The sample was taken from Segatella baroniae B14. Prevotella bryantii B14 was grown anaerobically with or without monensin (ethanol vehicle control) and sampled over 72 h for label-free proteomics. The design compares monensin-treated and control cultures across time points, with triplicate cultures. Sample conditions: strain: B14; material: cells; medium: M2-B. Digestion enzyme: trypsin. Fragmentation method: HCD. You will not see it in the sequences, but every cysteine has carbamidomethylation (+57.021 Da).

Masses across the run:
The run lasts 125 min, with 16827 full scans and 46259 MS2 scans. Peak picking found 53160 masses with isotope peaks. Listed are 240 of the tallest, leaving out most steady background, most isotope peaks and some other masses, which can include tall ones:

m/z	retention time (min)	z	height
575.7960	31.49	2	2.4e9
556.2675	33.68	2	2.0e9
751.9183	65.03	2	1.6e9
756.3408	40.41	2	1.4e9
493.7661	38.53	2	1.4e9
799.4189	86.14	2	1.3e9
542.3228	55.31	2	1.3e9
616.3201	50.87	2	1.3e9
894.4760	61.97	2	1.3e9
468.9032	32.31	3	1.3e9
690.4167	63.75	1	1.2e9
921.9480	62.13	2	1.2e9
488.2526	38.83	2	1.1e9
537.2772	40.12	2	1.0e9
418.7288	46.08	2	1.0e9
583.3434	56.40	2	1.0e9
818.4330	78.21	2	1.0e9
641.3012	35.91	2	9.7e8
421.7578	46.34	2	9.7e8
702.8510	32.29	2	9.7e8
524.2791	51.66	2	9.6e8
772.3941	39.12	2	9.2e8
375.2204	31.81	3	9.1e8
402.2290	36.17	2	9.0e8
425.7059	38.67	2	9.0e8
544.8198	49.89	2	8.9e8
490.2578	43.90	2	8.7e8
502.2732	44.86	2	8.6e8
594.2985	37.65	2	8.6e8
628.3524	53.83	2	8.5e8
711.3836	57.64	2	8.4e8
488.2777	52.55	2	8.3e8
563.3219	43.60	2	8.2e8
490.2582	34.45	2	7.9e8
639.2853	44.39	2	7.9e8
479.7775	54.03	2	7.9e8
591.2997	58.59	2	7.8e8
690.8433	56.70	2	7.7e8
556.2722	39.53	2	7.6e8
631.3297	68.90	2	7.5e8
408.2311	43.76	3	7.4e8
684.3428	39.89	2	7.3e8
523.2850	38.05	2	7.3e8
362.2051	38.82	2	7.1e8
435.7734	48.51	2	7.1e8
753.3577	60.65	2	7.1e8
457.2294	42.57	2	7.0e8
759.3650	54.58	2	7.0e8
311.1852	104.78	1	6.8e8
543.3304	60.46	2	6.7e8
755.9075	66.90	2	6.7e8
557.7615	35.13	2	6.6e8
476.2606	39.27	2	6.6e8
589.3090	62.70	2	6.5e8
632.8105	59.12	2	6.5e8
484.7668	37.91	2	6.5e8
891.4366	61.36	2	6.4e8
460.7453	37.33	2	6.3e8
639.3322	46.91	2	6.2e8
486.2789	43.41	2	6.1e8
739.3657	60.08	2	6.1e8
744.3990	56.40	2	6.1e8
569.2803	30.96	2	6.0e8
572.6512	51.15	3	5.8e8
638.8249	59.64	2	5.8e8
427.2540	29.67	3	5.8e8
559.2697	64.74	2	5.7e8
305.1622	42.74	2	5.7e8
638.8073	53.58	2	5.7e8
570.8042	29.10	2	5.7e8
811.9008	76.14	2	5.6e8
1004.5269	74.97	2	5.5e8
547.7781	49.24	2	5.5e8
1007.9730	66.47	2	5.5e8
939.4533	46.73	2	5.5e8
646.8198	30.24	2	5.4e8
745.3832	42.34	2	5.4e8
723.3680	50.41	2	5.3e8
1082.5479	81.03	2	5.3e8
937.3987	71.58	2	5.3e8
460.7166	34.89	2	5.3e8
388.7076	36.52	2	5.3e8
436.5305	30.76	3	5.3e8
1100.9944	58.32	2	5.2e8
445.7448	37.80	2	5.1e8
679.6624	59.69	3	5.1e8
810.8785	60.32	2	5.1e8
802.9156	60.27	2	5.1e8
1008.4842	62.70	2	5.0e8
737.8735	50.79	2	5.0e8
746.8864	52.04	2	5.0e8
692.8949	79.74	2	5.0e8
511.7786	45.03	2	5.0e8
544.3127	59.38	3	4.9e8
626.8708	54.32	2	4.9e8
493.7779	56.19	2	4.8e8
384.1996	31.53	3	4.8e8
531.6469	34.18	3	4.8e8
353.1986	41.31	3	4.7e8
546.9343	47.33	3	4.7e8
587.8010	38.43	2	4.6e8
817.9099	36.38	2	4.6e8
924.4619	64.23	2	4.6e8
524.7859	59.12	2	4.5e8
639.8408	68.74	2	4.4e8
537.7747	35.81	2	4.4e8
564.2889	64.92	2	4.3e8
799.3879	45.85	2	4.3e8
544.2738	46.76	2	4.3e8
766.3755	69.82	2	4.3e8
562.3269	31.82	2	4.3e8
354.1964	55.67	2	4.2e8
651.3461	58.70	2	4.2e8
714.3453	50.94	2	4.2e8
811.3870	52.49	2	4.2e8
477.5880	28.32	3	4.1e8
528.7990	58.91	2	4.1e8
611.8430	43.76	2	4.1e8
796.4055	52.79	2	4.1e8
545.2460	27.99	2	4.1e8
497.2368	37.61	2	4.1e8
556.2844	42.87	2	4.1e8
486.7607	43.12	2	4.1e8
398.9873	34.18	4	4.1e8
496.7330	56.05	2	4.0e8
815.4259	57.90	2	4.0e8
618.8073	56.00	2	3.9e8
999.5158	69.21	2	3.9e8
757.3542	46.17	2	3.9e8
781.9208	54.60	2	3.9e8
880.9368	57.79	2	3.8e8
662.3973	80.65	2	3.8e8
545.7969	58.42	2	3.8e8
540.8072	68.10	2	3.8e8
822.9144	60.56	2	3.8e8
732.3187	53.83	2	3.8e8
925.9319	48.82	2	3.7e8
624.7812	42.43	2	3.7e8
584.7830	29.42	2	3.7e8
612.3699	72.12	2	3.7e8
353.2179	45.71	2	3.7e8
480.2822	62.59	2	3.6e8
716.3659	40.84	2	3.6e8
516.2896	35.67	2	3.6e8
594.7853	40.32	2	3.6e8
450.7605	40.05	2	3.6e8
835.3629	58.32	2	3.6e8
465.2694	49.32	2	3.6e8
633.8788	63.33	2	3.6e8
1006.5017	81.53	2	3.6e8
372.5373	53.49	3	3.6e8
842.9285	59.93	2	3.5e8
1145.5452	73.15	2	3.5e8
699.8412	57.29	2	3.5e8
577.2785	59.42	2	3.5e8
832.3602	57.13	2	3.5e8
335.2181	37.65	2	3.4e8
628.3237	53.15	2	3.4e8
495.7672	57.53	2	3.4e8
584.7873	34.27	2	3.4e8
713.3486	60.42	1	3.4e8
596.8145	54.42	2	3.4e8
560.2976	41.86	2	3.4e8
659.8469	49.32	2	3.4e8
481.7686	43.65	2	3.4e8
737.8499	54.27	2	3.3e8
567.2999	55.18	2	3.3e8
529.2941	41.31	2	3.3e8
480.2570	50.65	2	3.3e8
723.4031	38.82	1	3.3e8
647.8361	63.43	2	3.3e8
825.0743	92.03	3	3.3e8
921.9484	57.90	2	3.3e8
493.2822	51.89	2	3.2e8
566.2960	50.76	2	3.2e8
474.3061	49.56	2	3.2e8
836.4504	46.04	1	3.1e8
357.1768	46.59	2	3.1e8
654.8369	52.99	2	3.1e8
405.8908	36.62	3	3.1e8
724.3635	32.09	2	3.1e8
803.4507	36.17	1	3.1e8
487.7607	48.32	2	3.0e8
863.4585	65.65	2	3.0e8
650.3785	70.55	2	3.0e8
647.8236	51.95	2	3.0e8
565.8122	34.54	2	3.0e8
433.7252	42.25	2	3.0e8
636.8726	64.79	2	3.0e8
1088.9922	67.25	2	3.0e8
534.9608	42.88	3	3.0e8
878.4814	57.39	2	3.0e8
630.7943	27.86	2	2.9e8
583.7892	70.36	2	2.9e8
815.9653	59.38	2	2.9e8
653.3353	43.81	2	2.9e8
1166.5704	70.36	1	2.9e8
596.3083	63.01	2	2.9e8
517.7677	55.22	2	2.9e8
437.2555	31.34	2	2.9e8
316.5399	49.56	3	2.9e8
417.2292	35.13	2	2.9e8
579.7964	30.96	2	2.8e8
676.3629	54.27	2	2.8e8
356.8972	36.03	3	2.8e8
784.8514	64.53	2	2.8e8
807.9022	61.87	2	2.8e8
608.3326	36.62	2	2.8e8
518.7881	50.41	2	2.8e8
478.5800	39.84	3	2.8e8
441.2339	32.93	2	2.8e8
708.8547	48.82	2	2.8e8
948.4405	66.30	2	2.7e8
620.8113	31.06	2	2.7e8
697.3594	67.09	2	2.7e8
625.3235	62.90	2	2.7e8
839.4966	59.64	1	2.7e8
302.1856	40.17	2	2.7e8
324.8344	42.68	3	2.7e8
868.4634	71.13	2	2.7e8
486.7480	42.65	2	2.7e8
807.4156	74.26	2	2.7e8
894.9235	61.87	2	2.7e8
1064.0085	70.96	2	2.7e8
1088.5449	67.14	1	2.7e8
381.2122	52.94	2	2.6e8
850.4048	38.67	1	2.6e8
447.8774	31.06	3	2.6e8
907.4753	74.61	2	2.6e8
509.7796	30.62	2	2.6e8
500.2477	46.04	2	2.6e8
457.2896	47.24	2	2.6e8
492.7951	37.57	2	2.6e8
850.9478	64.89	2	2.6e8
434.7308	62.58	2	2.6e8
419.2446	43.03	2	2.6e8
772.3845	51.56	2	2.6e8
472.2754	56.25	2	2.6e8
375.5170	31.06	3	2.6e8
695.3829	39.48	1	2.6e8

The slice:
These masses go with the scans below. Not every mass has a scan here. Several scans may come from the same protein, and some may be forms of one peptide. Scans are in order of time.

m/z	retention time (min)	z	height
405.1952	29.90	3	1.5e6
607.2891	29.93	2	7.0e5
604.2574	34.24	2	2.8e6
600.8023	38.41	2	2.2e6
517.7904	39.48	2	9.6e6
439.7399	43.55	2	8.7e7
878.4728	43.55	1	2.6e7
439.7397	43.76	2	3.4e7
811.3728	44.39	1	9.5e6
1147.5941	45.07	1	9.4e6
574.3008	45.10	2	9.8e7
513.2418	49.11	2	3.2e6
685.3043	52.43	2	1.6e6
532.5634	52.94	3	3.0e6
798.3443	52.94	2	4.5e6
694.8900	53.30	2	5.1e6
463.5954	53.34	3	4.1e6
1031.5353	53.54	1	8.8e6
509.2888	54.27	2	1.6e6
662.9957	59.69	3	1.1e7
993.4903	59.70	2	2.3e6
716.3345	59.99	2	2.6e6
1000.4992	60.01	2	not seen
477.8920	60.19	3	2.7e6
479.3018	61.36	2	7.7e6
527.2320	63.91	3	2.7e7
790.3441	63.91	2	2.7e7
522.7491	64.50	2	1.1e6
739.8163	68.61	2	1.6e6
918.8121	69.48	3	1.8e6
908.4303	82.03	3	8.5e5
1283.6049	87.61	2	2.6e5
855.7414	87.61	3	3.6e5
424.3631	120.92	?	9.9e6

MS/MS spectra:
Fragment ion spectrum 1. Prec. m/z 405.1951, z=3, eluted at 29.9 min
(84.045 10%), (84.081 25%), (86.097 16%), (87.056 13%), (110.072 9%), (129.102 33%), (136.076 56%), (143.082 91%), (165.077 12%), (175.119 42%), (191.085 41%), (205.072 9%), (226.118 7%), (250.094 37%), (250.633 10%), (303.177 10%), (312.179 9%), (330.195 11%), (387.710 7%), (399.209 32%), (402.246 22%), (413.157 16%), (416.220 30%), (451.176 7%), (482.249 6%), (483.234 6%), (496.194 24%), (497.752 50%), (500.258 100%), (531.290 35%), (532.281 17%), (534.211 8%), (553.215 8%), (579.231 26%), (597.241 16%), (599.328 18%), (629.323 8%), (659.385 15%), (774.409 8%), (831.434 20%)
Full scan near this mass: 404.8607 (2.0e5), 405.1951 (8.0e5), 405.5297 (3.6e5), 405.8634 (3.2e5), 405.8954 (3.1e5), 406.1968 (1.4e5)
Putative peptide: SMYGDKEVQR picked at isotope +1 [secure]
Protein: Outer membrane protein SusC (PBR_1234, D8E073, Segatella baroniae)
Peak labels: 136.076 = imm Y, 497.752 = y8²⁺, 175.119 = y1, 191.085 = a2, 531.290 = y4, 416.220 = y7²⁺, 84.081 = imm K-NH3, 402.246 = y3, 831.434 = y7, 659.385 = y5, 330.195 = y5²⁺, 303.177 = y2, 84.045 = imm E-H2O, 774.409 = y6, 387.710 = y6²⁺

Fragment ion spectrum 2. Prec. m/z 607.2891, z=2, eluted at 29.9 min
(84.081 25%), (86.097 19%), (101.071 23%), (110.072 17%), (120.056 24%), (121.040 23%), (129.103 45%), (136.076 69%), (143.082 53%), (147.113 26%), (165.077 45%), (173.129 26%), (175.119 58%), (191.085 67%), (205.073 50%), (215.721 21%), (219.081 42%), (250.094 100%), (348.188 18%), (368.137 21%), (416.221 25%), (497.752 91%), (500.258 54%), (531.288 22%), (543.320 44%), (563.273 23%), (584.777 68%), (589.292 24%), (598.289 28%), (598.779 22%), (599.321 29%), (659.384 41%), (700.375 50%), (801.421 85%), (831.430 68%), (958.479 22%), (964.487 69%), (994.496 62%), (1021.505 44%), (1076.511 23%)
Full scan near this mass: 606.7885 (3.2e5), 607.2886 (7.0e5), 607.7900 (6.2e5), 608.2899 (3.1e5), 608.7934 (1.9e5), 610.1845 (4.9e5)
Putative peptide: SMYGDKEVQR picked at isotope +1 [secure]
Protein: Outer membrane protein SusC (PBR_1234, D8E073, Segatella baroniae)
Peak labels: 497.752 = y8²⁺, 136.076 = imm Y, 831.430 = y7, 191.085 = a2, 994.496 = y8, 175.119 = y1, 219.081 = b2, 659.384 = y5, 84.081 = imm K-NH3, 416.221 = y7²⁺, 563.273 = y9²⁺, 101.071 = imm Q, 531.288 = y4

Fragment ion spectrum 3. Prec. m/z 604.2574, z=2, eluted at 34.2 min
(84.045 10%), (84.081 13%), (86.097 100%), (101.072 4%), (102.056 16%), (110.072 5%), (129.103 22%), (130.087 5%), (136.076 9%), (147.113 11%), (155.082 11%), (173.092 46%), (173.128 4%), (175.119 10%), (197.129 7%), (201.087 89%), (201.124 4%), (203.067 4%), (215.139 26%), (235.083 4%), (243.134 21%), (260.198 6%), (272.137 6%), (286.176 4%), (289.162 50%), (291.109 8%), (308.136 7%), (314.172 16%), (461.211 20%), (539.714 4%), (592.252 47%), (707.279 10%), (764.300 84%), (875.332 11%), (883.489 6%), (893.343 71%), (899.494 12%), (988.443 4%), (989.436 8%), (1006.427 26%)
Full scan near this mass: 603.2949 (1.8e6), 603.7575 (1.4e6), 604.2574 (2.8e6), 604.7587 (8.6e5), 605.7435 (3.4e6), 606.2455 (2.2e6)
Putative peptide: AEIEGDMGDNR picked at isotope +1 [secure]
Protein: Protein RecA (recA, D8DYF7, Segatella baroniae)
Peak labels: 86.097 = imm L/I, 201.087 = b2, 764.300 = y7, 893.343 = y8, 289.162 = y2, 592.252 = y5, 173.092 = a2, 1006.427 = y9, 215.139 = int. EI-CO, 243.134 = int. EI, 461.211 = y4, 314.172 = b3, 102.056 = imm E, 875.332 = y8-H2O, 707.279 = y6, 84.045 = imm E-H2O, 175.119 = y1, 272.137 = y2-NH3, 286.176 = a3

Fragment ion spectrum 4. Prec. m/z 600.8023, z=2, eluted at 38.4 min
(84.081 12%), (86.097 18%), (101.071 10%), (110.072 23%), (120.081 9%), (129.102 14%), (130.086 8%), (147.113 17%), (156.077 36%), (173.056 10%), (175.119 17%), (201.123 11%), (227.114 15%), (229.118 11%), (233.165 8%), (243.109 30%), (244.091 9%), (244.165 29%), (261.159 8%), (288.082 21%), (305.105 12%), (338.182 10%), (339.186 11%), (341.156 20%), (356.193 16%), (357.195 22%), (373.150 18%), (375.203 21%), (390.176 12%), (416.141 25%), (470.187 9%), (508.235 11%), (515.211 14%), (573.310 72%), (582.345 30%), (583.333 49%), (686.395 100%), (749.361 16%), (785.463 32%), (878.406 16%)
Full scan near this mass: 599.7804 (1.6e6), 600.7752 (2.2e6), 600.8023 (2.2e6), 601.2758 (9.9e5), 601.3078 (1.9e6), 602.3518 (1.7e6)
Putative peptide: DGDQVIGNQVR [secure]
Protein: Protein RecA (recA, D8DYF7, Segatella baroniae)
Peak labels: 686.395 = y6, 573.310 = y5, 785.463 = y7, 416.141 = b4, 288.082 = b3, 86.097 = imm L/I, 175.119 = y1, 515.211 = b5, 101.071 = imm Q, 173.056 = b2

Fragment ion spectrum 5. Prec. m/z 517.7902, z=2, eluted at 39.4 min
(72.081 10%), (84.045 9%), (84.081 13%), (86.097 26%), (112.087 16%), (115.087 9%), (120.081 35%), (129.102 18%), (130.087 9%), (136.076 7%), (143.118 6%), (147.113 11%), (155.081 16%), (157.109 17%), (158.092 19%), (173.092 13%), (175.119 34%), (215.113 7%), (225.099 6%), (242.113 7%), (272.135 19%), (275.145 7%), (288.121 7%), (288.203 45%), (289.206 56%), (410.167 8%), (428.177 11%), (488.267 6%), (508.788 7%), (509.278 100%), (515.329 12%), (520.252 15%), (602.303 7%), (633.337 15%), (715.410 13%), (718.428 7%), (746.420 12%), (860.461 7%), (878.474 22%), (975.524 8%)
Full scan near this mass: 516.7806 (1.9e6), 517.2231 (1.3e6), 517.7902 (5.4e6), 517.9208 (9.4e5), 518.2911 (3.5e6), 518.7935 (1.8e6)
Putative peptide: RYAEIIGGR [secure]
Protein: Putative glycosyl hydrolase, family 13 (PBR_0338, D8DXY9, Segatella baroniae)
Peak labels: 509.278 = prec-NH3²⁺, 175.119 = y1, 86.097 = imm L/I, 878.474 = y8, 272.135 = y3-NH3, 158.092 = y1-NH3, 157.109 = y1-H2O, 112.087 = imm R-NH3, 633.337 = b5, 520.252 = b4, 715.410 = y7, 746.420 = b6, 515.329 = y5, 84.045 = imm E-H2O, 136.076 = imm Y, 718.428 = a6, 215.113 = y2-NH3, 860.461 = b8, 508.788 = prec-H2O²⁺

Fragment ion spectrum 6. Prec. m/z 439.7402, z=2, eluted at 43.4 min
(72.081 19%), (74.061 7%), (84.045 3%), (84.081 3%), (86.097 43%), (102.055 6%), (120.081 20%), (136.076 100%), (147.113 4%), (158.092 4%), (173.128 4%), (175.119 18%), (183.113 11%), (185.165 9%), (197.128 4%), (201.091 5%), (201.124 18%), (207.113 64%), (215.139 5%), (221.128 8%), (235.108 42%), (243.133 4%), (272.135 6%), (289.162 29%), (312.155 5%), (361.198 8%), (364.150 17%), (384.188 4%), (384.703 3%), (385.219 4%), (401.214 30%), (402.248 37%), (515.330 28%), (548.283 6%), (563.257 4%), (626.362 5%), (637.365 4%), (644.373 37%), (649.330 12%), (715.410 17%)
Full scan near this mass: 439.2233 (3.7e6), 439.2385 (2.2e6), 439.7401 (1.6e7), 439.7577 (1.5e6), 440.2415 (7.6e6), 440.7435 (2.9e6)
Compared with scan 5, the neutral mass is about 156.10 Da lighter. Recurring here: that scan's y1, y5 and y7. Moved by the same mass: that scan's b4 to 364.150 (b3 here).
Putative peptide: YAEIIGGR [secure]
Protein: Putative glycosyl hydrolase, family 13 (PBR_0338, D8DXY9, Segatella baroniae)
Peak labels: 136.076 = imm Y, 207.113 = a2, 86.097 = imm L/I, 235.108 = b2, 402.248 = y4, 644.373 = y6, 289.162 = y3, 515.330 = y5, 175.119 = y1, 364.150 = b3, 715.410 = y7, 272.135 = y3-NH3, 102.055 = imm E, 215.139 = int. EI-CO, 626.362 = y6-H2O, 385.219 = y4-NH3, 158.092 = y1-NH3, 243.133 = int. EI, 84.045 = imm E-H2O

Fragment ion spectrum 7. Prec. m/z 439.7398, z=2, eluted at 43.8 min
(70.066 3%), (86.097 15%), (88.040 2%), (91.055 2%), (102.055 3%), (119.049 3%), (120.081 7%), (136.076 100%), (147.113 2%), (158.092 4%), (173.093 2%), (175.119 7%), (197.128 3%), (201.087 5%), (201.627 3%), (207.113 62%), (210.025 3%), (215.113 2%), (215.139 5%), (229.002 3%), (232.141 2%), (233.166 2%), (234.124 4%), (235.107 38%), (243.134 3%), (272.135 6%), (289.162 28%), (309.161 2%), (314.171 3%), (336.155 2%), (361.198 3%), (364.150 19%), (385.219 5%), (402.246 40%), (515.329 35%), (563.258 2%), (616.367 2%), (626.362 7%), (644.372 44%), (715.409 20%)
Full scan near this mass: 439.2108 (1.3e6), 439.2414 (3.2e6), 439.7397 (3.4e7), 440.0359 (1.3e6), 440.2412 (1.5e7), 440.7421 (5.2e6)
Same precursor as scan 6 and at about the same time. Recurring here: scan 6's b2, b3, y1, y3, y4, y5, y6 and y7.
Putative peptide: YAEIIGGR [secure]
Protein: Putative glycosyl hydrolase, family 13 (PBR_0338, D8DXY9, Segatella baroniae)
Peak labels: 136.076 = imm Y, 207.113 = a2, 644.372 = y6, 402.246 = y4, 235.107 = b2, 515.329 = y5, 289.162 = y3, 715.409 = y7, 364.150 = b3, 86.097 = imm L/I, 175.119 = y1, 626.362 = y6-H2O, 272.135 = y3-NH3, 201.087 = int. AE, 385.219 = y4-NH3, 215.139 = int. EI-CO, 158.092 = y1-NH3, 243.134 = int. EI, 102.055 = imm E, 314.171 = int. AEI, 201.627 = y4²⁺, 232.141 = y2, 215.113 = y2-NH3, 336.155 = a3, 173.093 = int. AE-CO

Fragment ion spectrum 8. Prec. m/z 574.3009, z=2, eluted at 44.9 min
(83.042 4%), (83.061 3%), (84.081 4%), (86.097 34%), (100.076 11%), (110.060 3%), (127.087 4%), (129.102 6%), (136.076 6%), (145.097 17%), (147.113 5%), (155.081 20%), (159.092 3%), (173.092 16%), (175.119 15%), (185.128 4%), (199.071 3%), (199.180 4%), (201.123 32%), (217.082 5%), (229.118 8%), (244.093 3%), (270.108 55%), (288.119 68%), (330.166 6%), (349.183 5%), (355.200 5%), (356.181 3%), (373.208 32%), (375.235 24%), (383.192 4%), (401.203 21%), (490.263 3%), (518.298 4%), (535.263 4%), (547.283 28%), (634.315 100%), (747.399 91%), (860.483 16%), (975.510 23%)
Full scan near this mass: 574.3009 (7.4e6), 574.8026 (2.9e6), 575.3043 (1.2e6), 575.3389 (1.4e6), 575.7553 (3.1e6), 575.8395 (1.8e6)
Putative peptide: ATDIISGDTVR [secure]
Protein: Putative glycosyl hydrolase, family 13 (PBR_0338, D8DXY9, Segatella baroniae)
Peak labels: 634.315 = y6, 747.399 = y7, 288.119 = b3, 270.108 = b3-H2O, 86.097 = imm L/I, 201.123 = int. IS, 373.208 = a4, 547.283 = y5, 375.235 = y3, 975.510 = y9, 401.203 = b4, 155.081 = b2-H2O, 145.097 = a2, 173.092 = b2, 860.483 = y8, 175.119 = y1, 229.118 = int. DI, 330.166 = int. TDI, 217.082 = int. TD, 383.192 = b4-H2O, 490.263 = y4, 199.071 = int. TD-H2O

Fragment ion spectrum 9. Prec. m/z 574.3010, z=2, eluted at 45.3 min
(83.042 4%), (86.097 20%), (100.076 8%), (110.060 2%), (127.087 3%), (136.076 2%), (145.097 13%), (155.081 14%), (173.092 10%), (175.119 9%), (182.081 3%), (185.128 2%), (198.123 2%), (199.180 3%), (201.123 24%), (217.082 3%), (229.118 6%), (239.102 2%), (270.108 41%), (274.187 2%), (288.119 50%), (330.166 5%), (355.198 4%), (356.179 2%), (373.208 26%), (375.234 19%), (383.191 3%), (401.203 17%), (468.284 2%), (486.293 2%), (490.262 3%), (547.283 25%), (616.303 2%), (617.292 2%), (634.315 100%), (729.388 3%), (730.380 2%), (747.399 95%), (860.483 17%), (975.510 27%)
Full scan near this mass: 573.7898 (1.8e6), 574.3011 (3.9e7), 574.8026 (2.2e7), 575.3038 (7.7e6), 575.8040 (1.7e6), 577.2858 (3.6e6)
Same precursor as scan 8 and at about the same time. The peaks in common include scan 8's y1, y3, y4, y5, y6, y7, y8 and y9.
Putative peptide: ATDIISGDTVR [secure]
Protein: Putative glycosyl hydrolase, family 13 (PBR_0338, D8DXY9, Segatella baroniae)
Peak labels: 634.315 = y6, 747.399 = y7, 288.119 = b3, 270.108 = b3-H2O, 975.510 = y9, 373.208 = a4, 547.283 = y5, 201.123 = int. IS, 86.097 = imm L/I, 375.234 = y3, 401.203 = b4, 860.483 = y8, 155.081 = b2-H2O, 145.097 = a2, 173.092 = b2, 175.119 = y1, 229.118 = int. DI, 330.166 = int. TDI, 217.082 = int. TD, 729.388 = y7-H2O, 490.262 = y4, 383.191 = b4-H2O, 617.292 = y6-NH3, 616.303 = y6-H2O, 274.187 = y2

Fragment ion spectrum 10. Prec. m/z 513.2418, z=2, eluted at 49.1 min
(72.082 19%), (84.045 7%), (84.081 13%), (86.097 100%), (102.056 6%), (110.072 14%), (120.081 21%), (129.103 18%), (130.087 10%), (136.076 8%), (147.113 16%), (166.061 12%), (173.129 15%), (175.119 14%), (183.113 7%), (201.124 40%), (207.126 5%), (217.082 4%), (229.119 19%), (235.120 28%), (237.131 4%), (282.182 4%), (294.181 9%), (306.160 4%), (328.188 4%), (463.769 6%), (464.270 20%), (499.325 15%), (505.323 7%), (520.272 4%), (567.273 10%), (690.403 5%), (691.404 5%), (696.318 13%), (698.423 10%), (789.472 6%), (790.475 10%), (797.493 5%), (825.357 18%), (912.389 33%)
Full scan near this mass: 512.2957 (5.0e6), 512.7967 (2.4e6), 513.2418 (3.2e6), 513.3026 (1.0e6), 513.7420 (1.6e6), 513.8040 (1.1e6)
Putative peptide: ISEENFMR [secure]
Protein: Outer membrane protein SusC (PBR_1234, D8E073, Segatella baroniae)
Peak labels: 86.097 = imm L/I, 201.124 = b2, 912.389 = y7, 120.081 = imm F, 825.357 = y6, 173.129 = a2, 175.119 = y1, 696.318 = y5, 567.273 = y4, 183.113 = b2-H2O, 84.045 = imm E-H2O, 102.056 = imm E, 217.082 = int. SE, 306.160 = y2
Probable co-eluting peptide: DLVAQPALAK (2+), giving 147.113 = y1, 229.119 = b2, 328.188 = b3, 499.325 = y5, 698.423 = y7, 797.493 = y8

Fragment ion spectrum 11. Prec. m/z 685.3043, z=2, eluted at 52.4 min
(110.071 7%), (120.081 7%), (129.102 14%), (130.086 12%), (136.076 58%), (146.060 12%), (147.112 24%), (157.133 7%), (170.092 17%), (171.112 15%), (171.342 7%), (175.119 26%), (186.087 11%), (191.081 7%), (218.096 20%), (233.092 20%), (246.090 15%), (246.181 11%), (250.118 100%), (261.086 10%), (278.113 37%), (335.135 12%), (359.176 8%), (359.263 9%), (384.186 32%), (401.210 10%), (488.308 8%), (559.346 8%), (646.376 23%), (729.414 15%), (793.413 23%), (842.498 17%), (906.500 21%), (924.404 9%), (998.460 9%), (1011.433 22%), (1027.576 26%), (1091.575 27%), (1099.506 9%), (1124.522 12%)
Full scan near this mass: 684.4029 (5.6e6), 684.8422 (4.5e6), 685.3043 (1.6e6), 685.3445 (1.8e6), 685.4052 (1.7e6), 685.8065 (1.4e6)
Putative peptide: NMLSSGDWSSASK [probable]
Protein: Outer membrane protein SusC (PBR_1234, D8E073, Segatella baroniae)
Peak labels: 147.112 = y1, 1011.433 = y10, 218.096 = a2, 246.090 = b2, 129.102 = y1-H2O, 130.086 = y1-NH3, 1124.522 = y11, 924.404 = y9, 359.176 = b3
Probable co-eluting peptide: NYGQLM[Oxidation]SAELVK (2+), giving 246.181 = y2, 278.113 = b2, 335.135 = b3, 359.263 = y3, 488.308 = y4, 559.346 = y5, 646.376 = y6, 793.413 = y7, 906.500 = y8, 1091.575 = y10

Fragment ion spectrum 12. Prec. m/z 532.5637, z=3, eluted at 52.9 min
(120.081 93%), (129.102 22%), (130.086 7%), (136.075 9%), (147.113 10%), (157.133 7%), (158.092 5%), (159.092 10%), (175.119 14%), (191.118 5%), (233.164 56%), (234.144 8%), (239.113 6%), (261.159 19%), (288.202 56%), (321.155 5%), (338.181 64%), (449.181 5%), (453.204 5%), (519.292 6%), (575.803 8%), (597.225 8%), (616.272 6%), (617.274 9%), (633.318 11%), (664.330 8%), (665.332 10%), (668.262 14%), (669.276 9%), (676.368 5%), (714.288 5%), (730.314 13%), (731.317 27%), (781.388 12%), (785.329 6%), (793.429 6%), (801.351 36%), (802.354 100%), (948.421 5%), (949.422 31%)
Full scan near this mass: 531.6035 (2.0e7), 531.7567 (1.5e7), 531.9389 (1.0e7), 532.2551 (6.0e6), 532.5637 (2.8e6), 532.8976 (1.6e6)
Putative peptide: THDENAM[Oxidation]FDWVSK [secure]
Protein: Putative glycosyl hydrolase, family 13 (PBR_0338, D8DXY9, Segatella baroniae)
Peak labels: 120.081 = imm F, 129.102 = y1-H2O, 668.262 = b6, 781.388 = y6, 159.092 = imm W, 147.113 = y1, 597.225 = b5, 234.144 = y2, 130.086 = y1-NH3, 239.113 = b2, 519.292 = y4, 449.181 = int. FDW
Probable co-eluting peptide: LFANYDYR (2+), giving 175.119 = y1, 261.159 = b2, 338.181 = y2, 616.272 = y4, 730.314 = y5, 801.351 = y6, 948.421 = y7

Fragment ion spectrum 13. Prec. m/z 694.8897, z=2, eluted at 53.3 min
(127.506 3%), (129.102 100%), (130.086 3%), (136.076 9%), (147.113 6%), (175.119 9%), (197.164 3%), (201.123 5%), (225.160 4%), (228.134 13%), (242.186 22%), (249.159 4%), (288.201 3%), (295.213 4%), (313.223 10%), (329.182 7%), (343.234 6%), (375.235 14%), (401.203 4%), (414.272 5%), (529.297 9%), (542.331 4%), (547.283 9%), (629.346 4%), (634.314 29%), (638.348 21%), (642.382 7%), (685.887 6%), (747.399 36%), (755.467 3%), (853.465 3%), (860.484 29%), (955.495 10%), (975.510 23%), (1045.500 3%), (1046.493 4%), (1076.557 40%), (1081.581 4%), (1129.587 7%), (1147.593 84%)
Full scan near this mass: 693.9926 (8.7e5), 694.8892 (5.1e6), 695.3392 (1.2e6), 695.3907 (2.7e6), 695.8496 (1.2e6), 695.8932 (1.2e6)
Against scan 9, the neutral mass is about 241.18 Da heavier. Shared peaks include scan 9's y1, y3, y5, y6, y7, y8 and y9. Moved by the same mass: scan 9's b2 to 414.272 (b4 here), b3 to 529.297 (b5 here), b4 to 642.382 (b6 here).
Putative peptide: LKATDIISGDTVR [secure]
Protein: Putative glycosyl hydrolase, family 13 (PBR_0338, D8DXY9, Segatella baroniae)
Peak labels: 1147.593 = y11, 1076.557 = y10, 747.399 = y7, 634.314 = y6, 860.484 = y8, 975.510 = y9, 242.186 = b2, 638.348 = y12²⁺, 375.235 = y3, 313.223 = b3, 547.283 = y5, 175.119 = y1, 529.297 = b5, 642.382 = b6, 1129.587 = y11-H2O, 685.887 = prec-H2O²⁺, 201.123 = int. IS, 414.272 = b4, 401.203 = int. ATDI, 295.213 = b3-H2O, 629.346 = y12-H2O²⁺, 225.160 = b2-NH3, 755.467 = b7

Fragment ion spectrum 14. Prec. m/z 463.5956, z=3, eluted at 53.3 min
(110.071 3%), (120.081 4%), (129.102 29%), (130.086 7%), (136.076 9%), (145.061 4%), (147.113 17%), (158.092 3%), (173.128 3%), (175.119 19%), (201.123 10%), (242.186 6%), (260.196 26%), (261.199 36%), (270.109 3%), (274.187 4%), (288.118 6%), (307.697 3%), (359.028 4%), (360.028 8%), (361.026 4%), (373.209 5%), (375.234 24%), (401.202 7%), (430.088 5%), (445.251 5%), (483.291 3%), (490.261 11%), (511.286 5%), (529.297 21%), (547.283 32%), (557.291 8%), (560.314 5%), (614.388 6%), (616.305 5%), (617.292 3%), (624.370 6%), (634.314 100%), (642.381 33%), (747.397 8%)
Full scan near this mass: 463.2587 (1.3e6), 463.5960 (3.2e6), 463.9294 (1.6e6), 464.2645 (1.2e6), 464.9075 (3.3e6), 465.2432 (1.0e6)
The same neutral mass as scan 13, in a different charge state and at about the same time. Recurring here: scan 13's b2, b5, b6, y1, y3, y5, y6 and y7.
Putative peptide: LKATDIISGDTVR [secure]
Protein: Putative glycosyl hydrolase, family 13 (PBR_0338, D8DXY9, Segatella baroniae)
Peak labels: 634.314 = y6, 642.381 = b6, 547.283 = y5, 375.234 = y3, 529.297 = b5, 175.119 = y1, 490.261 = y4, 201.123 = int. IS, 747.397 = y7, 401.202 = int. ATDI, 242.186 = b2, 614.388 = a6, 288.118 = int. ATD, 624.370 = b6-H2O, 616.305 = y6-H2O, 511.286 = b5-H2O, 145.061 = int. SG, 274.187 = y2, 270.109 = int. ATD-H2O, 617.292 = y6-NH3, 158.092 = y1-NH3, 173.128 = int. IS-CO

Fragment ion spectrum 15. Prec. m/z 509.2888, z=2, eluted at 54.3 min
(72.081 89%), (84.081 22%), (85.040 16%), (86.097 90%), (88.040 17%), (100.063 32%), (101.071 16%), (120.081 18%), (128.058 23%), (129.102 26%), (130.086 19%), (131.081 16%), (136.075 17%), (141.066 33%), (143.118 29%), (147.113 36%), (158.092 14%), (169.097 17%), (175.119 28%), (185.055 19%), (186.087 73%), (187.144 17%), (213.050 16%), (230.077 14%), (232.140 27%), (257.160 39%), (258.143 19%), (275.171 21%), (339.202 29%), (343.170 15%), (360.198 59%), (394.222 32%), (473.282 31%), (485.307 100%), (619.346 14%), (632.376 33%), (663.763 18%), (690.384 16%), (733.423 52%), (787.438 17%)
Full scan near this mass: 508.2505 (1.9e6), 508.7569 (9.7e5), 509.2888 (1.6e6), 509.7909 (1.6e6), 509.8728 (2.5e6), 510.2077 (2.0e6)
Putative peptide: GGAVTFPLQK [secure]
Protein: Outer membrane protein SusC (PBR_1234, D8E073, Segatella baroniae)
Peak labels: 485.307 = y4, 86.097 = imm L/I, 72.081 = imm V, 186.087 = b3, 733.423 = y6, 257.160 = y2-H2O, 147.113 = y1, 632.376 = y5, 339.202 = int. PLQ, 129.102 = y1-H2O, 84.081 = imm K-NH3, 275.171 = y2, 258.143 = y2-NH3, 130.086 = y1-NH3, 120.081 = imm F, 101.071 = imm Q, 158.092 = a3

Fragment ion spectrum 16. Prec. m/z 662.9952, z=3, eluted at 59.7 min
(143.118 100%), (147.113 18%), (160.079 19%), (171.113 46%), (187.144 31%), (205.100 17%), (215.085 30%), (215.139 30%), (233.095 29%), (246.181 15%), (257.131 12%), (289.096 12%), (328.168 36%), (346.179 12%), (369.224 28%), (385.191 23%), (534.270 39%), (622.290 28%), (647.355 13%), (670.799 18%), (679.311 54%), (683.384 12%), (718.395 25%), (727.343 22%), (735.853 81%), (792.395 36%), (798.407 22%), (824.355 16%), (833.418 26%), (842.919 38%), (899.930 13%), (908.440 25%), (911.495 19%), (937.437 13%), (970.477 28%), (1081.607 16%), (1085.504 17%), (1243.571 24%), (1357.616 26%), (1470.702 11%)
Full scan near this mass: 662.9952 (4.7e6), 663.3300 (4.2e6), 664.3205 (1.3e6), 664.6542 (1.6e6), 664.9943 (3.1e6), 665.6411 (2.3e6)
Putative peptide: AVMTILNGTDHDAICQVK picked at isotope +1 [secure]
Protein: Putative glycosyl hydrolase, family 13 (PBR_0338, D8DXY9, Segatella baroniae)
Peak labels: 143.118 = a2, 735.853 = y13²⁺, 679.311 = y12²⁺, 171.113 = b2, 534.270 = y4, 842.919 = y15²⁺, 792.395 = y14²⁺, 328.168 = int. MTI-H2O, 187.144 = int. TI-CO, 215.085 = int. MT-H2O, 215.139 = int. TI, 233.095 = int. MT, 622.290 = y11²⁺, 970.477 = y8, 833.418 = y7, 1357.616 = y12, 908.440 = y16²⁺, 718.395 = y6, 1243.571 = y11, 385.191 = b4-H2O, 727.343 = y13-NH3²⁺, 147.113 = y1, 670.799 = y12-NH3²⁺, 205.100 = int. MT-CO, 1085.504 = y9, 246.181 = y2, 647.355 = y5, 899.930 = y16-NH3²⁺, 289.096 = int. CQ, 346.179 = int. MTI, 1470.702 = y13

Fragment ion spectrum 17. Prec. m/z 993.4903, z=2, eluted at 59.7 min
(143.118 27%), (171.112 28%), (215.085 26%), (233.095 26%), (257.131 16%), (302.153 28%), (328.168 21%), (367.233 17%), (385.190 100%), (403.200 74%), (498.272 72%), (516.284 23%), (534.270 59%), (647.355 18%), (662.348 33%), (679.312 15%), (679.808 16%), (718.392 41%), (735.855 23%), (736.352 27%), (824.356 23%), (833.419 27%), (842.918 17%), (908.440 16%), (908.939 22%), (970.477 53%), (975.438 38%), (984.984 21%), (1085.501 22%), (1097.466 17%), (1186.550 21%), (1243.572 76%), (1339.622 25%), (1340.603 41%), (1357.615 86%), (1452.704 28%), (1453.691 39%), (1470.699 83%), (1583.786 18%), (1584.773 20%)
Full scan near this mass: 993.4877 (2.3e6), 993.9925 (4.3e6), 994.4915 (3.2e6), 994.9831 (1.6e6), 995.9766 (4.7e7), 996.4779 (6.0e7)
Putative peptide: AVMTILNGTDHDAICQVK [secure]
Protein: Putative glycosyl hydrolase, family 13 (PBR_0338, D8DXY9, Segatella baroniae)
Peak labels: 385.190 = b4-H2O, 1357.615 = y12, 1470.699 = y13, 1243.572 = y11, 403.200 = b4, 498.272 = b5-H2O, 534.270 = y4, 970.477 = y8, 718.392 = y6, 302.153 = b3, 171.112 = b2, 1452.704 = b14, 736.352 = y13²⁺ M+1, 833.419 = y7, 143.118 = a2, 215.085 = int. MT-H2O, 233.095 = int. MT, 1339.622 = b13, 735.855 = y13²⁺, 516.284 = b5, 908.939 = y16²⁺ M+1, 1085.501 = y9, 984.984 = prec-NH3²⁺, 1186.550 = y10, 1583.786 = y14, 647.355 = y5, 842.918 = y15²⁺, 679.808 = y12²⁺ M+1, 908.440 = y16²⁺, 679.312 = y12²⁺

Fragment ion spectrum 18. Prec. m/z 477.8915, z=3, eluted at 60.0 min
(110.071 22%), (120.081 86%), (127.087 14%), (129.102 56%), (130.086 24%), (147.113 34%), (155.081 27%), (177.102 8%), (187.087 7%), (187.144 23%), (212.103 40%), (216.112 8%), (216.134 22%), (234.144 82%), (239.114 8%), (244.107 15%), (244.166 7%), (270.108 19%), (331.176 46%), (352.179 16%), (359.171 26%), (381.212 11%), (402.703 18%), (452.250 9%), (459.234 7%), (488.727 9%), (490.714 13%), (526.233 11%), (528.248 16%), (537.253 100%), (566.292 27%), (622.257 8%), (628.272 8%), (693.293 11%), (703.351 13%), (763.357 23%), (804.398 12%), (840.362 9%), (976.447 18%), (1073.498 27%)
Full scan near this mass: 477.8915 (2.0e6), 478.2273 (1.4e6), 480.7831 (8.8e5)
Putative peptide: PGGFPGDTHNAFSK [secure]
Protein: Putative glycosyl hydrolase, family 13 (PBR_0338, D8DXY9, Segatella baroniae)
Peak labels: 537.253 = y10²⁺, 120.081 = imm F, 234.144 = y2, 129.102 = y1-H2O, 331.176 = a4, 212.103 = b3, 147.113 = y1, 566.292 = y5, 1073.498 = y10, 155.081 = b2, 359.171 = b4, 130.086 = y1-NH3, 216.134 = y2-H2O, 110.071 = imm H, 270.108 = int. PGD, 976.447 = y9, 402.703 = y7²⁺, 352.179 = y6²⁺, 528.248 = y10-H2O²⁺, 127.087 = a2, 703.351 = y6, 490.714 = b10²⁺, 804.398 = y7, 526.233 = b11²⁺, 381.212 = y3, 452.250 = y4, 488.727 = y9²⁺, 239.114 = int. TH, 628.272 = b7, 622.257 = int. PGDTHN

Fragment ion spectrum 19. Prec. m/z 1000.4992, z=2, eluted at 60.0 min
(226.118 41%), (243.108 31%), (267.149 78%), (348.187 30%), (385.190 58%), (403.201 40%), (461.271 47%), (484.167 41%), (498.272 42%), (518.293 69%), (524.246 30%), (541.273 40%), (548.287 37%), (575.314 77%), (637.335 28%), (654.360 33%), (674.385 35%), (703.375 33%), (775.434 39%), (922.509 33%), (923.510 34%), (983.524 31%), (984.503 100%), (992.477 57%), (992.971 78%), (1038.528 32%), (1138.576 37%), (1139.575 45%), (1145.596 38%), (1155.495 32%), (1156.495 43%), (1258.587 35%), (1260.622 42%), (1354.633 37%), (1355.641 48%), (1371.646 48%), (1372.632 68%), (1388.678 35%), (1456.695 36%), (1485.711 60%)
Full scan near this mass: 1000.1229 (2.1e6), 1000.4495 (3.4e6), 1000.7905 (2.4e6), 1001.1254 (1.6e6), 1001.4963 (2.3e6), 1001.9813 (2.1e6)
Putative peptide: unidentified

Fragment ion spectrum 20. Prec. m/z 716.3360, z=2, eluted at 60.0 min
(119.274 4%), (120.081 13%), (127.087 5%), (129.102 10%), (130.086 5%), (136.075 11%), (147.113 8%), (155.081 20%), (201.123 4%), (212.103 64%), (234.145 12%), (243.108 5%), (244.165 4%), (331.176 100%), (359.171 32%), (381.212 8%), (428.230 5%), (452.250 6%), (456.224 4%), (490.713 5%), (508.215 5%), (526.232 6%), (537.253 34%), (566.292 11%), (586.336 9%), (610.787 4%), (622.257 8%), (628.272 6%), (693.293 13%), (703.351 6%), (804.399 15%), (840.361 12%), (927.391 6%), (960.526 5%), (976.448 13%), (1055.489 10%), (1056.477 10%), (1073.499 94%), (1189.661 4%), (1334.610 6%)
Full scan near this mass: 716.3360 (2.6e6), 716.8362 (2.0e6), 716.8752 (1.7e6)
Same neutral mass as scan 18, at another charge and at about the same time. Recurring here: that scan's y3, y4, y5, y6, y7, y9, y10 and y10²⁺.
Putative peptide: PGGFPGDTHNAFSK [secure]
Protein: Putative glycosyl hydrolase, family 13 (PBR_0338, D8DXY9, Segatella baroniae)
Peak labels: 331.176 = a4, 1073.499 = y10, 212.103 = b3, 537.253 = y10²⁺, 359.171 = b4, 155.081 = b2, 804.399 = y7, 120.081 = imm F, 976.448 = y9, 234.145 = y2, 566.292 = y5, 129.102 = y1-H2O, 1056.477 = y10-NH3, 1055.489 = y10-H2O, 622.257 = int. PGDTHN, 381.212 = y3, 147.113 = y1, 526.232 = b11²⁺, 703.351 = y6, 1334.610 = y13, 452.250 = y4, 628.272 = b7, 428.230 = a5, 127.087 = a2, 490.713 = b10²⁺, 508.215 = int. PGDTH, 130.086 = y1-NH3, 610.787 = y11²⁺, 456.224 = b5

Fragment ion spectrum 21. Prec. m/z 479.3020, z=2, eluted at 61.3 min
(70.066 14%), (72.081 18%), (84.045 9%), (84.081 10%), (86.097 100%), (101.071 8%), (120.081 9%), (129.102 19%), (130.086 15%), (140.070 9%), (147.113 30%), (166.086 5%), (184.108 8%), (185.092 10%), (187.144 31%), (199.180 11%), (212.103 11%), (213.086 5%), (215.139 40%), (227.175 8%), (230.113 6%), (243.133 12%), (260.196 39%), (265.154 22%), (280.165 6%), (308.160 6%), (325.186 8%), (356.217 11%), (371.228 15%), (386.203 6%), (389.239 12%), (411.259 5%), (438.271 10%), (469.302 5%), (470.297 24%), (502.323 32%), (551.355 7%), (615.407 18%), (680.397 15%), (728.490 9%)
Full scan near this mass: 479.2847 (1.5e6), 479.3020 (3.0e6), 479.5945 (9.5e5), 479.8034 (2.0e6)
Putative peptide: QTLIIEIK [secure]
Protein: Putative glycosyl hydrolase, family 13 (PBR_0338, D8DXY9, Segatella baroniae)
Peak labels: 86.097 = imm L/I, 215.139 = int. TL, 260.196 = y2, 502.323 = y4, 187.144 = int. TL-CO, 147.113 = y1, 470.297 = prec-H2O²⁺, 129.102 = y1-H2O, 615.407 = y5, 130.086 = y1-NH3, 680.397 = b6-H2O, 371.228 = y3-H2O, 389.239 = y3, 243.133 = int. IE, 199.180 = int. LI-CO, 212.103 = b2-H2O, 356.217 = int. IIE, 84.081 = imm K-NH3, 438.271 = b4-H2O, 84.045 = imm E-H2O, 728.490 = y6, 325.186 = b3-H2O, 227.175 = int. LI, 101.071 = a1, 551.355 = b5-H2O, 230.113 = b2, 469.302 = int. LIIE, 213.086 = b2-NH3

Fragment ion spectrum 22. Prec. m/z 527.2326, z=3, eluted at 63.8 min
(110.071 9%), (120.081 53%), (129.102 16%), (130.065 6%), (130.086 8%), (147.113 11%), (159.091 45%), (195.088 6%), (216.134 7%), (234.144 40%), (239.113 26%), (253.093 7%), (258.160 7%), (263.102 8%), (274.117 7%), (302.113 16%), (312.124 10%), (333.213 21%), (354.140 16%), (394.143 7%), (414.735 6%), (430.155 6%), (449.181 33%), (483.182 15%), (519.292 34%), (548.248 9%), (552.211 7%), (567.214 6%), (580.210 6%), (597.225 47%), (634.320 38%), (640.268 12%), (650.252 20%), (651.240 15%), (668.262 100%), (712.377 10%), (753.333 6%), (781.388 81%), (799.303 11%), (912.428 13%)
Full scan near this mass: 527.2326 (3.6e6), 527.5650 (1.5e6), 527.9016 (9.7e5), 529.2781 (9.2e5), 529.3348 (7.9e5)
Against scan 12, this peptide measures about 15.99 Da lighter. The peaks in common include that scan's b2, b5, b6, y1, y2, y4 and y6.
Putative peptide: THDENAMFDWVSK [secure]
Protein: Putative glycosyl hydrolase, family 13 (PBR_0338, D8DXY9, Segatella baroniae)
Peak labels: 668.262 = b6, 781.388 = y6, 120.081 = imm F, 597.225 = b5, 159.091 = imm W, 234.144 = y2, 634.320 = y5, 519.292 = y4, 449.181 = int. FDW, 239.113 = b2, 333.213 = y3, 650.252 = b6-H2O, 354.140 = b3, 302.113 = int. DW, 129.102 = y1-H2O, 483.182 = b4, 651.240 = b6-NH3, 912.428 = y7, 640.268 = a6, 147.113 = y1, 799.303 = b7, 548.248 = int. FDWV, 110.071 = imm H, 263.102 = int. FD, 130.086 = y1-NH3, 274.117 = int. DW-CO, 216.134 = y2-H2O, 253.093 = int. HD, 394.143 = int. MFD, 430.155 = int. DENA

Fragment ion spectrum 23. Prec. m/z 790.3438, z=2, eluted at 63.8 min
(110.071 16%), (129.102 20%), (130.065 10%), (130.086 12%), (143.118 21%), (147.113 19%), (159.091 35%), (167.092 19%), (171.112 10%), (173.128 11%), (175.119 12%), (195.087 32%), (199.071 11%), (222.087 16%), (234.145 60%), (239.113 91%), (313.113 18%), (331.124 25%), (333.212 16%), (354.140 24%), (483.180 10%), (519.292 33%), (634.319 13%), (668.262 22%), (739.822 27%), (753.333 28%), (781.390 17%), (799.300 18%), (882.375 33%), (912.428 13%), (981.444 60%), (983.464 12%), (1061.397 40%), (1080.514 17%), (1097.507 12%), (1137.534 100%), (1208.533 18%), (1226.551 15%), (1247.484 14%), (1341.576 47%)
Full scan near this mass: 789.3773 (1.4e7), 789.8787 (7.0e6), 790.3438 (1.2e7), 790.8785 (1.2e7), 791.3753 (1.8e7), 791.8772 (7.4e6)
The same neutral mass as scan 22, at another charge and at about the same time. Recurring here: scan 22's b7, y1, y2, y3, y4, y5, y6 and y7.
Putative peptide: THDENAMFDWVSK [secure]
Protein: Putative glycosyl hydrolase, family 13 (PBR_0338, D8DXY9, Segatella baroniae)
Peak labels: 239.113 = b2, 234.145 = y2, 1341.576 = y11, 1061.397 = b9, 159.091 = imm W, 519.292 = y4, 739.822 = y12²⁺, 354.140 = b3, 668.262 = b6, 129.102 = y1-H2O, 147.113 = y1, 799.300 = b7, 1208.533 = y10-H2O, 781.390 = y6, 333.212 = y3, 110.071 = imm H, 1226.551 = y10, 1247.484 = b10, 634.319 = y5, 912.428 = y7, 130.086 = y1-NH3, 983.464 = y8, 1097.507 = y9, 483.180 = b4
Probable co-eluting peptide: DTNIGVVEGMQFDR (2+), giving 175.119 = y1, 331.124 = b3, 753.333 = y6, 882.375 = y7, 981.444 = y8, 1080.514 = y9, 1137.534 = y10

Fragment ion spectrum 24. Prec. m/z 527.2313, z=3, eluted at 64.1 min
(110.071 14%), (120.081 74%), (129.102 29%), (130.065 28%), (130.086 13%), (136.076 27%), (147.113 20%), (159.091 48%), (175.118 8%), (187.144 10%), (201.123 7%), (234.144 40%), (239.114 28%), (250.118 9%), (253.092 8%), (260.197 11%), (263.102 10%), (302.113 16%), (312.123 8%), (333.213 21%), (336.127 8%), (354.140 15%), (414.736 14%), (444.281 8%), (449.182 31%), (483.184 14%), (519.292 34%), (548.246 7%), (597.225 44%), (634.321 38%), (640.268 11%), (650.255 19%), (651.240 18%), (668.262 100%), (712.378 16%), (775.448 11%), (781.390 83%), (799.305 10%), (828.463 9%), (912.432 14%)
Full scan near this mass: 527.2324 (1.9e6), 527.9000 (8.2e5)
The same neutral mass as scan 23, at another charge and at about the same time. Recurring here: scan 23's b7, y1, y2, y3, y4, y5, y6 and y7.
Putative peptide: THDENAMFDWVSK [secure]
Protein: Putative glycosyl hydrolase, family 13 (PBR_0338, D8DXY9, Segatella baroniae)
Peak labels: 668.262 = b6, 781.390 = y6, 120.081 = imm F, 159.091 = imm W, 597.225 = b5, 234.144 = y2, 634.321 = y5, 519.292 = y4, 449.182 = int. FDW, 129.102 = y1-H2O, 239.114 = b2, 333.213 = y3, 147.113 = y1, 650.255 = b6-H2O, 651.240 = b6-NH3, 302.113 = int. DW, 354.140 = b3, 110.071 = imm H, 483.184 = b4, 912.432 = y7, 130.086 = y1-NH3, 640.268 = a6, 263.102 = int. FD, 799.305 = b7, 336.127 = b3-H2O, 253.092 = int. HD, 548.246 = int. FDWV

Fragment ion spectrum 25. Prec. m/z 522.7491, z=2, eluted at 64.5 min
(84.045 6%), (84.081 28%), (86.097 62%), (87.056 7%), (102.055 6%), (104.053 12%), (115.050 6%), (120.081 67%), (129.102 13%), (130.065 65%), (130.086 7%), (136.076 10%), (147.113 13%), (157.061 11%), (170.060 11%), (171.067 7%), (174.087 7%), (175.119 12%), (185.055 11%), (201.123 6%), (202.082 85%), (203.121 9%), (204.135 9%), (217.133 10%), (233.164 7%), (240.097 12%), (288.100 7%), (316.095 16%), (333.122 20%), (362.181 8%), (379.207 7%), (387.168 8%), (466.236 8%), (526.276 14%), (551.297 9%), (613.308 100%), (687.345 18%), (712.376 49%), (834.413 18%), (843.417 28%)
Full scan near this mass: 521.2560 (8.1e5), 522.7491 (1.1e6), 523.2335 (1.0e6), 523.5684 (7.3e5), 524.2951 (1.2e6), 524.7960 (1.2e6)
Putative peptide: SNMVSFFGR [secure]
Protein: Outer membrane protein SusC (PBR_1234, D8E073, Segatella baroniae)
Peak labels: 613.308 = y5, 202.082 = b2, 120.081 = imm F, 712.376 = y6, 843.417 = y7, 333.122 = b3, 316.095 = b3-NH3, 526.276 = y4, 175.119 = y1, 104.053 = imm M, 185.055 = b2-NH3, 362.181 = y3-NH3, 87.056 = imm N, 379.207 = y3, 174.087 = a2

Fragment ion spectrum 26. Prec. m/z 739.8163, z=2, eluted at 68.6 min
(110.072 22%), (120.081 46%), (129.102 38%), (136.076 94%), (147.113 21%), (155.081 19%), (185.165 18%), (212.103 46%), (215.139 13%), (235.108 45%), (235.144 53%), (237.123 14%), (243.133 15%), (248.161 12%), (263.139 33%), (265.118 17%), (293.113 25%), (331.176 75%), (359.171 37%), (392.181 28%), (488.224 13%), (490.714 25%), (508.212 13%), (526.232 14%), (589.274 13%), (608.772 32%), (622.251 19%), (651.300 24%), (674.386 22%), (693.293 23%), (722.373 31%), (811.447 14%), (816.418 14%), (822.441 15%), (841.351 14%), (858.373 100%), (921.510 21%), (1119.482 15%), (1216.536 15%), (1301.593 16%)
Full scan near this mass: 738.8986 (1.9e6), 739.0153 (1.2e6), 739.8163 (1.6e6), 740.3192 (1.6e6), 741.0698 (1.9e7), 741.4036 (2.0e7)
Putative peptide: DFPGGFPGDTHNAF [probable]
Protein: Putative glycosyl hydrolase, family 13 (PBR_0338, D8DXY9, Segatella baroniae)
Peak labels: 858.373 = y8, 120.081 = imm F, 212.103 = int. PGG, 235.108 = a2, 359.171 = int. FPGG, 608.772 = y12²⁺, 110.072 = imm H, 1216.536 = y12, 1119.482 = y11, 841.351 = y8-NH3, 237.123 = y2, 589.274 = y5, 488.224 = y4, 508.212 = int. PGDTH

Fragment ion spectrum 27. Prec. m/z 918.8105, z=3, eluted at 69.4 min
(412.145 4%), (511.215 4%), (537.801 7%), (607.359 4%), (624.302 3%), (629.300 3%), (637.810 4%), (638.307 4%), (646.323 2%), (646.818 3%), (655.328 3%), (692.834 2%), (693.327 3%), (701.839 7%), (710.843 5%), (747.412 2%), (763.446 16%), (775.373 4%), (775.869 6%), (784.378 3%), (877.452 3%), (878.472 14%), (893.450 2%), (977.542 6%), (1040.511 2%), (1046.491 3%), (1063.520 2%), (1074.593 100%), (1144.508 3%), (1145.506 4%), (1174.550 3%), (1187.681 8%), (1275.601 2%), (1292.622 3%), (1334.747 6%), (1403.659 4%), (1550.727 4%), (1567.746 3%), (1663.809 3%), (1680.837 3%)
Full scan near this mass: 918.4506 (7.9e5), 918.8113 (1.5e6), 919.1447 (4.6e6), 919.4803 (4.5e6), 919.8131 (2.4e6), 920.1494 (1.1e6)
Putative peptide: QGNEVIVHGEQTQFIPVDGVYVVAR [probable]
Protein: Putative glycosyl hydrolase, family 13 (PBR_0338, D8DXY9, Segatella baroniae)
Peak labels: 1074.593 = y10, 763.446 = y7, 878.472 = y8, 1187.681 = y11, 701.839 = b13-H2O²⁺, 537.801 = y10²⁺, 775.869 = b14-NH3²⁺, 1334.747 = y12, 977.542 = y9, 710.843 = b13²⁺, 607.359 = y5, 638.307 = b12-NH3²⁺, 775.373 = b14-H2O²⁺, 412.145 = b4-NH3, 637.810 = b12-H2O²⁺, 1550.727 = b14-NH3, 511.215 = b5-NH3, 1403.659 = b13-NH3, 1174.550 = b11-NH3, 784.378 = b14²⁺, 646.818 = b12²⁺, 1046.491 = b10-NH3, 1663.809 = b15-NH3, 624.302 = b6-NH3, 1680.837 = b15, 877.452 = b8, 1292.622 = b12, 1567.746 = b14, 1275.601 = b12-NH3, 1063.520 = b10

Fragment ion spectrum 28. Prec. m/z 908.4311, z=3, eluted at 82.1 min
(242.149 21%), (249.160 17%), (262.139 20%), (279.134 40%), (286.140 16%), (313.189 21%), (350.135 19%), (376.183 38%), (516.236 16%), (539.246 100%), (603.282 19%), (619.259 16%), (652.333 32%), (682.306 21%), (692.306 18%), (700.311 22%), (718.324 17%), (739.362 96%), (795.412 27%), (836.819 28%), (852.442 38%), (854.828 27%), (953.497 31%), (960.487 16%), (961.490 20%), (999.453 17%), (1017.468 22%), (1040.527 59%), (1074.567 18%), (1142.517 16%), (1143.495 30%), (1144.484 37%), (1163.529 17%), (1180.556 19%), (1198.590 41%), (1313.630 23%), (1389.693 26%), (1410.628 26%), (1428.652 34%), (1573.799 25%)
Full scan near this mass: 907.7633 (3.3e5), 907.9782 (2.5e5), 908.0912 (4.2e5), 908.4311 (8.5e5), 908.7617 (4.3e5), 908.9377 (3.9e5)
Putative peptide: TTTAEDVLGEYLDDGTSTLSIYNDK picked at isotope +2 [secure]
Protein: Outer membrane protein SusC (PBR_1234, D8E073, Segatella baroniae)
Peak labels: 539.246 = y4, 739.362 = y6, 1040.527 = y9, 1198.590 = y11, 852.442 = y7, 376.183 = y3, 1428.652 = y13, 652.333 = y5, 953.497 = y8, 1410.628 = y13-H2O, 1313.630 = y12, 1017.468 = b10, 700.311 = b7-H2O, 262.139 = y2, 350.135 = int. GEY, 718.324 = b7, 999.453 = b10-H2O, 619.259 = b6, 286.140 = b3-H2O

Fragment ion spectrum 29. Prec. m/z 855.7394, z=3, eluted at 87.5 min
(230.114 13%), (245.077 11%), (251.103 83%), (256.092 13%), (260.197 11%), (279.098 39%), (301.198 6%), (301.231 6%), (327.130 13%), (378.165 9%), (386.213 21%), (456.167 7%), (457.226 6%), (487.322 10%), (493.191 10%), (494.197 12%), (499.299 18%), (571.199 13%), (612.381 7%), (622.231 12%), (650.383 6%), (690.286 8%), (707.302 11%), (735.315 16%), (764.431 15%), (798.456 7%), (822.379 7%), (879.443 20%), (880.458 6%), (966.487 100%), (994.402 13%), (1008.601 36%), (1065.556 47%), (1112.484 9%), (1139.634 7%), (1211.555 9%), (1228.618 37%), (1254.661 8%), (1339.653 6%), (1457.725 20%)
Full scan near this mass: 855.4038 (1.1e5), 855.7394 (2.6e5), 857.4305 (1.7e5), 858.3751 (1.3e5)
Putative peptide: DYVDELSDGITQYVSDNYNILK picked at isotope +1 [secure]
Protein: Outer membrane protein SusC (PBR_1234, D8E073, Segatella baroniae)
Peak labels: 966.487 = y8, 251.103 = a2, 1065.556 = y9, 279.098 = b2, 1228.618 = y10, 879.443 = y7, 1457.725 = y12, 735.315 = b6, 764.431 = y6, 994.402 = b9, 230.114 = int. TQ, 622.231 = b5, 245.077 = int. DE, 260.197 = y2, 493.191 = b4, 487.322 = y4, 378.165 = b3, 457.226 = int. VDEL, 1339.653 = y11-NH3, 650.383 = y5

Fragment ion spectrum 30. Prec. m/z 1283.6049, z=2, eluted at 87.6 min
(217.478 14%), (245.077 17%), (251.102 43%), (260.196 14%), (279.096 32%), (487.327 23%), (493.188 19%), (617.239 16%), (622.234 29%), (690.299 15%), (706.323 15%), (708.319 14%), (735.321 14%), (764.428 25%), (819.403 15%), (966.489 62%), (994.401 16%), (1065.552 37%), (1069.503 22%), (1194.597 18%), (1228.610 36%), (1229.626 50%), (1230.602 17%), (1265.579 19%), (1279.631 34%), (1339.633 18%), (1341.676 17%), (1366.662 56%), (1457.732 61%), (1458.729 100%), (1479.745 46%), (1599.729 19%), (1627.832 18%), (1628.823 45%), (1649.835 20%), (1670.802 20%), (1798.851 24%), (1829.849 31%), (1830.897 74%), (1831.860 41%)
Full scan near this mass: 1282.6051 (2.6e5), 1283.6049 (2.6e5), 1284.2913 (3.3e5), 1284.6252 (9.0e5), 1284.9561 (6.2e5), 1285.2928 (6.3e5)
Putative peptide: DYVDELSDGITQYVSDNYNILK picked at isotope +2 [probable]
Protein: Outer membrane protein SusC (PBR_1234, D8E073, Segatella baroniae)
Peak labels: 1458.729 = y12 M+1, 966.489 = y8, 1457.732 = y12, 1628.823 = y14 M+1, 251.102 = a2, 1065.552 = y9, 1228.610 = y10, 279.096 = b2, 622.234 = b5, 764.428 = y6, 487.327 = y4, 493.188 = b4, 1627.832 = y14, 1339.633 = y11-NH3, 994.401 = b9, 735.321 = b6, 260.196 = y2

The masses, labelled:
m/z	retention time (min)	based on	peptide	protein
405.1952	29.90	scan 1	SMYGDKEVQR picked at isotope +1	Outer membrane protein SusC (D8E073)
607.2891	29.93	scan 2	SMYGDKEVQR picked at isotope +1	Outer membrane protein SusC (D8E073)
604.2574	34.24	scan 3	AEIEGDMGDNR picked at isotope +1	recA
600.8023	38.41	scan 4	DGDQVIGNQVR	recA
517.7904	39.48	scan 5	RYAEIIGGR	Putative glycosyl hydrolase, family 13 (D8DXY9)
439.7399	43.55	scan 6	YAEIIGGR	Putative glycosyl hydrolase, family 13 (D8DXY9)
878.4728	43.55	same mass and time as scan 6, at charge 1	YAEIIGGR	Putative glycosyl hydrolase, family 13 (D8DXY9)
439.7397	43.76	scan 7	YAEIIGGR	Putative glycosyl hydrolase, family 13 (D8DXY9)
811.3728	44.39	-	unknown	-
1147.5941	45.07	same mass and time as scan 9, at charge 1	ATDIISGDTVR	Putative glycosyl hydrolase, family 13 (D8DXY9)
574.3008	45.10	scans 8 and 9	ATDIISGDTVR	Putative glycosyl hydrolase, family 13 (D8DXY9)
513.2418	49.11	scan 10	ISEENFMR	Outer membrane protein SusC (D8E073)
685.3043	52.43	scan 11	NMLSSGDWSSASK	Outer membrane protein SusC (D8E073)
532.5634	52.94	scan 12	THDENAM[Oxidation]FDWVSK	Putative glycosyl hydrolase, family 13 (D8DXY9)
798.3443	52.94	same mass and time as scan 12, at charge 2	THDENAM[Oxidation]FDWVSK	Putative glycosyl hydrolase, family 13 (D8DXY9)
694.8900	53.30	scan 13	LKATDIISGDTVR	Putative glycosyl hydrolase, family 13 (D8DXY9)
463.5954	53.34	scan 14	LKATDIISGDTVR	Putative glycosyl hydrolase, family 13 (D8DXY9)
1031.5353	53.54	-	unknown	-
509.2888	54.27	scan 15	GGAVTFPLQK	Outer membrane protein SusC (D8E073)
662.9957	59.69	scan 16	AVMTILNGTDHDAICQVK picked at isotope +1	Putative glycosyl hydrolase, family 13 (D8DXY9)
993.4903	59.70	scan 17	AVMTILNGTDHDAICQVK	Putative glycosyl hydrolase, family 13 (D8DXY9)
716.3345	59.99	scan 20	PGGFPGDTHNAFSK	Putative glycosyl hydrolase, family 13 (D8DXY9)
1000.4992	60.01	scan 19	unknown	-
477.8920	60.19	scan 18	PGGFPGDTHNAFSK	Putative glycosyl hydrolase, family 13 (D8DXY9)
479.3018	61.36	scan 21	QTLIIEIK	Putative glycosyl hydrolase, family 13 (D8DXY9)
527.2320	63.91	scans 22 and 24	THDENAMFDWVSK	Putative glycosyl hydrolase, family 13 (D8DXY9)
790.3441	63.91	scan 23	THDENAMFDWVSK	Putative glycosyl hydrolase, family 13 (D8DXY9)
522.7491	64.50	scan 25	SNMVSFFGR	Outer membrane protein SusC (D8E073)
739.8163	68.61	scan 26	DFPGGFPGDTHNAF	Putative glycosyl hydrolase, family 13 (D8DXY9)
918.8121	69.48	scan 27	QGNEVIVHGEQTQFIPVDGVYVVAR	Putative glycosyl hydrolase, family 13 (D8DXY9)
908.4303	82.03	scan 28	TTTAEDVLGEYLDDGTSTLSIYNDK picked at isotope +2	Outer membrane protein SusC (D8E073)
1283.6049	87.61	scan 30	DYVDELSDGITQYVSDNYNILK picked at isotope +2	Outer membrane protein SusC (D8E073)
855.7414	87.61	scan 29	DYVDELSDGITQYVSDNYNILK picked at isotope +1	Outer membrane protein SusC (D8E073)
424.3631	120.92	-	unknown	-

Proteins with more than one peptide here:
- Scans 1, 2, 10, 11, 15, 25, 28, 29 and 30: 7 peptides of Outer membrane protein SusC (PBR_1234, D8E073, Segatella baroniae). These scans cover residues 250-259, 268-305, 569-577, 618-625, 766-787 and 991-1000 of its 1010 residues.
- Scans 3 and 4: 2 peptides of Protein RecA (recA, D8DYF7, Segatella baroniae). These scans cover residues 160-170 and 240-250 of its 339 residues.
- Scans 5, 6, 7, 8, 9, 12, 13, 14, 16, 17, 18, 20, 21, 22, 23, 24, 26 and 27: 10 peptides of Putative glycosyl hydrolase, family 13 (PBR_0338, D8DXY9, Segatella baroniae). These scans cover residues 513-528, 532-544, 550-574, 580-619 and 630-637 of its 637 residues.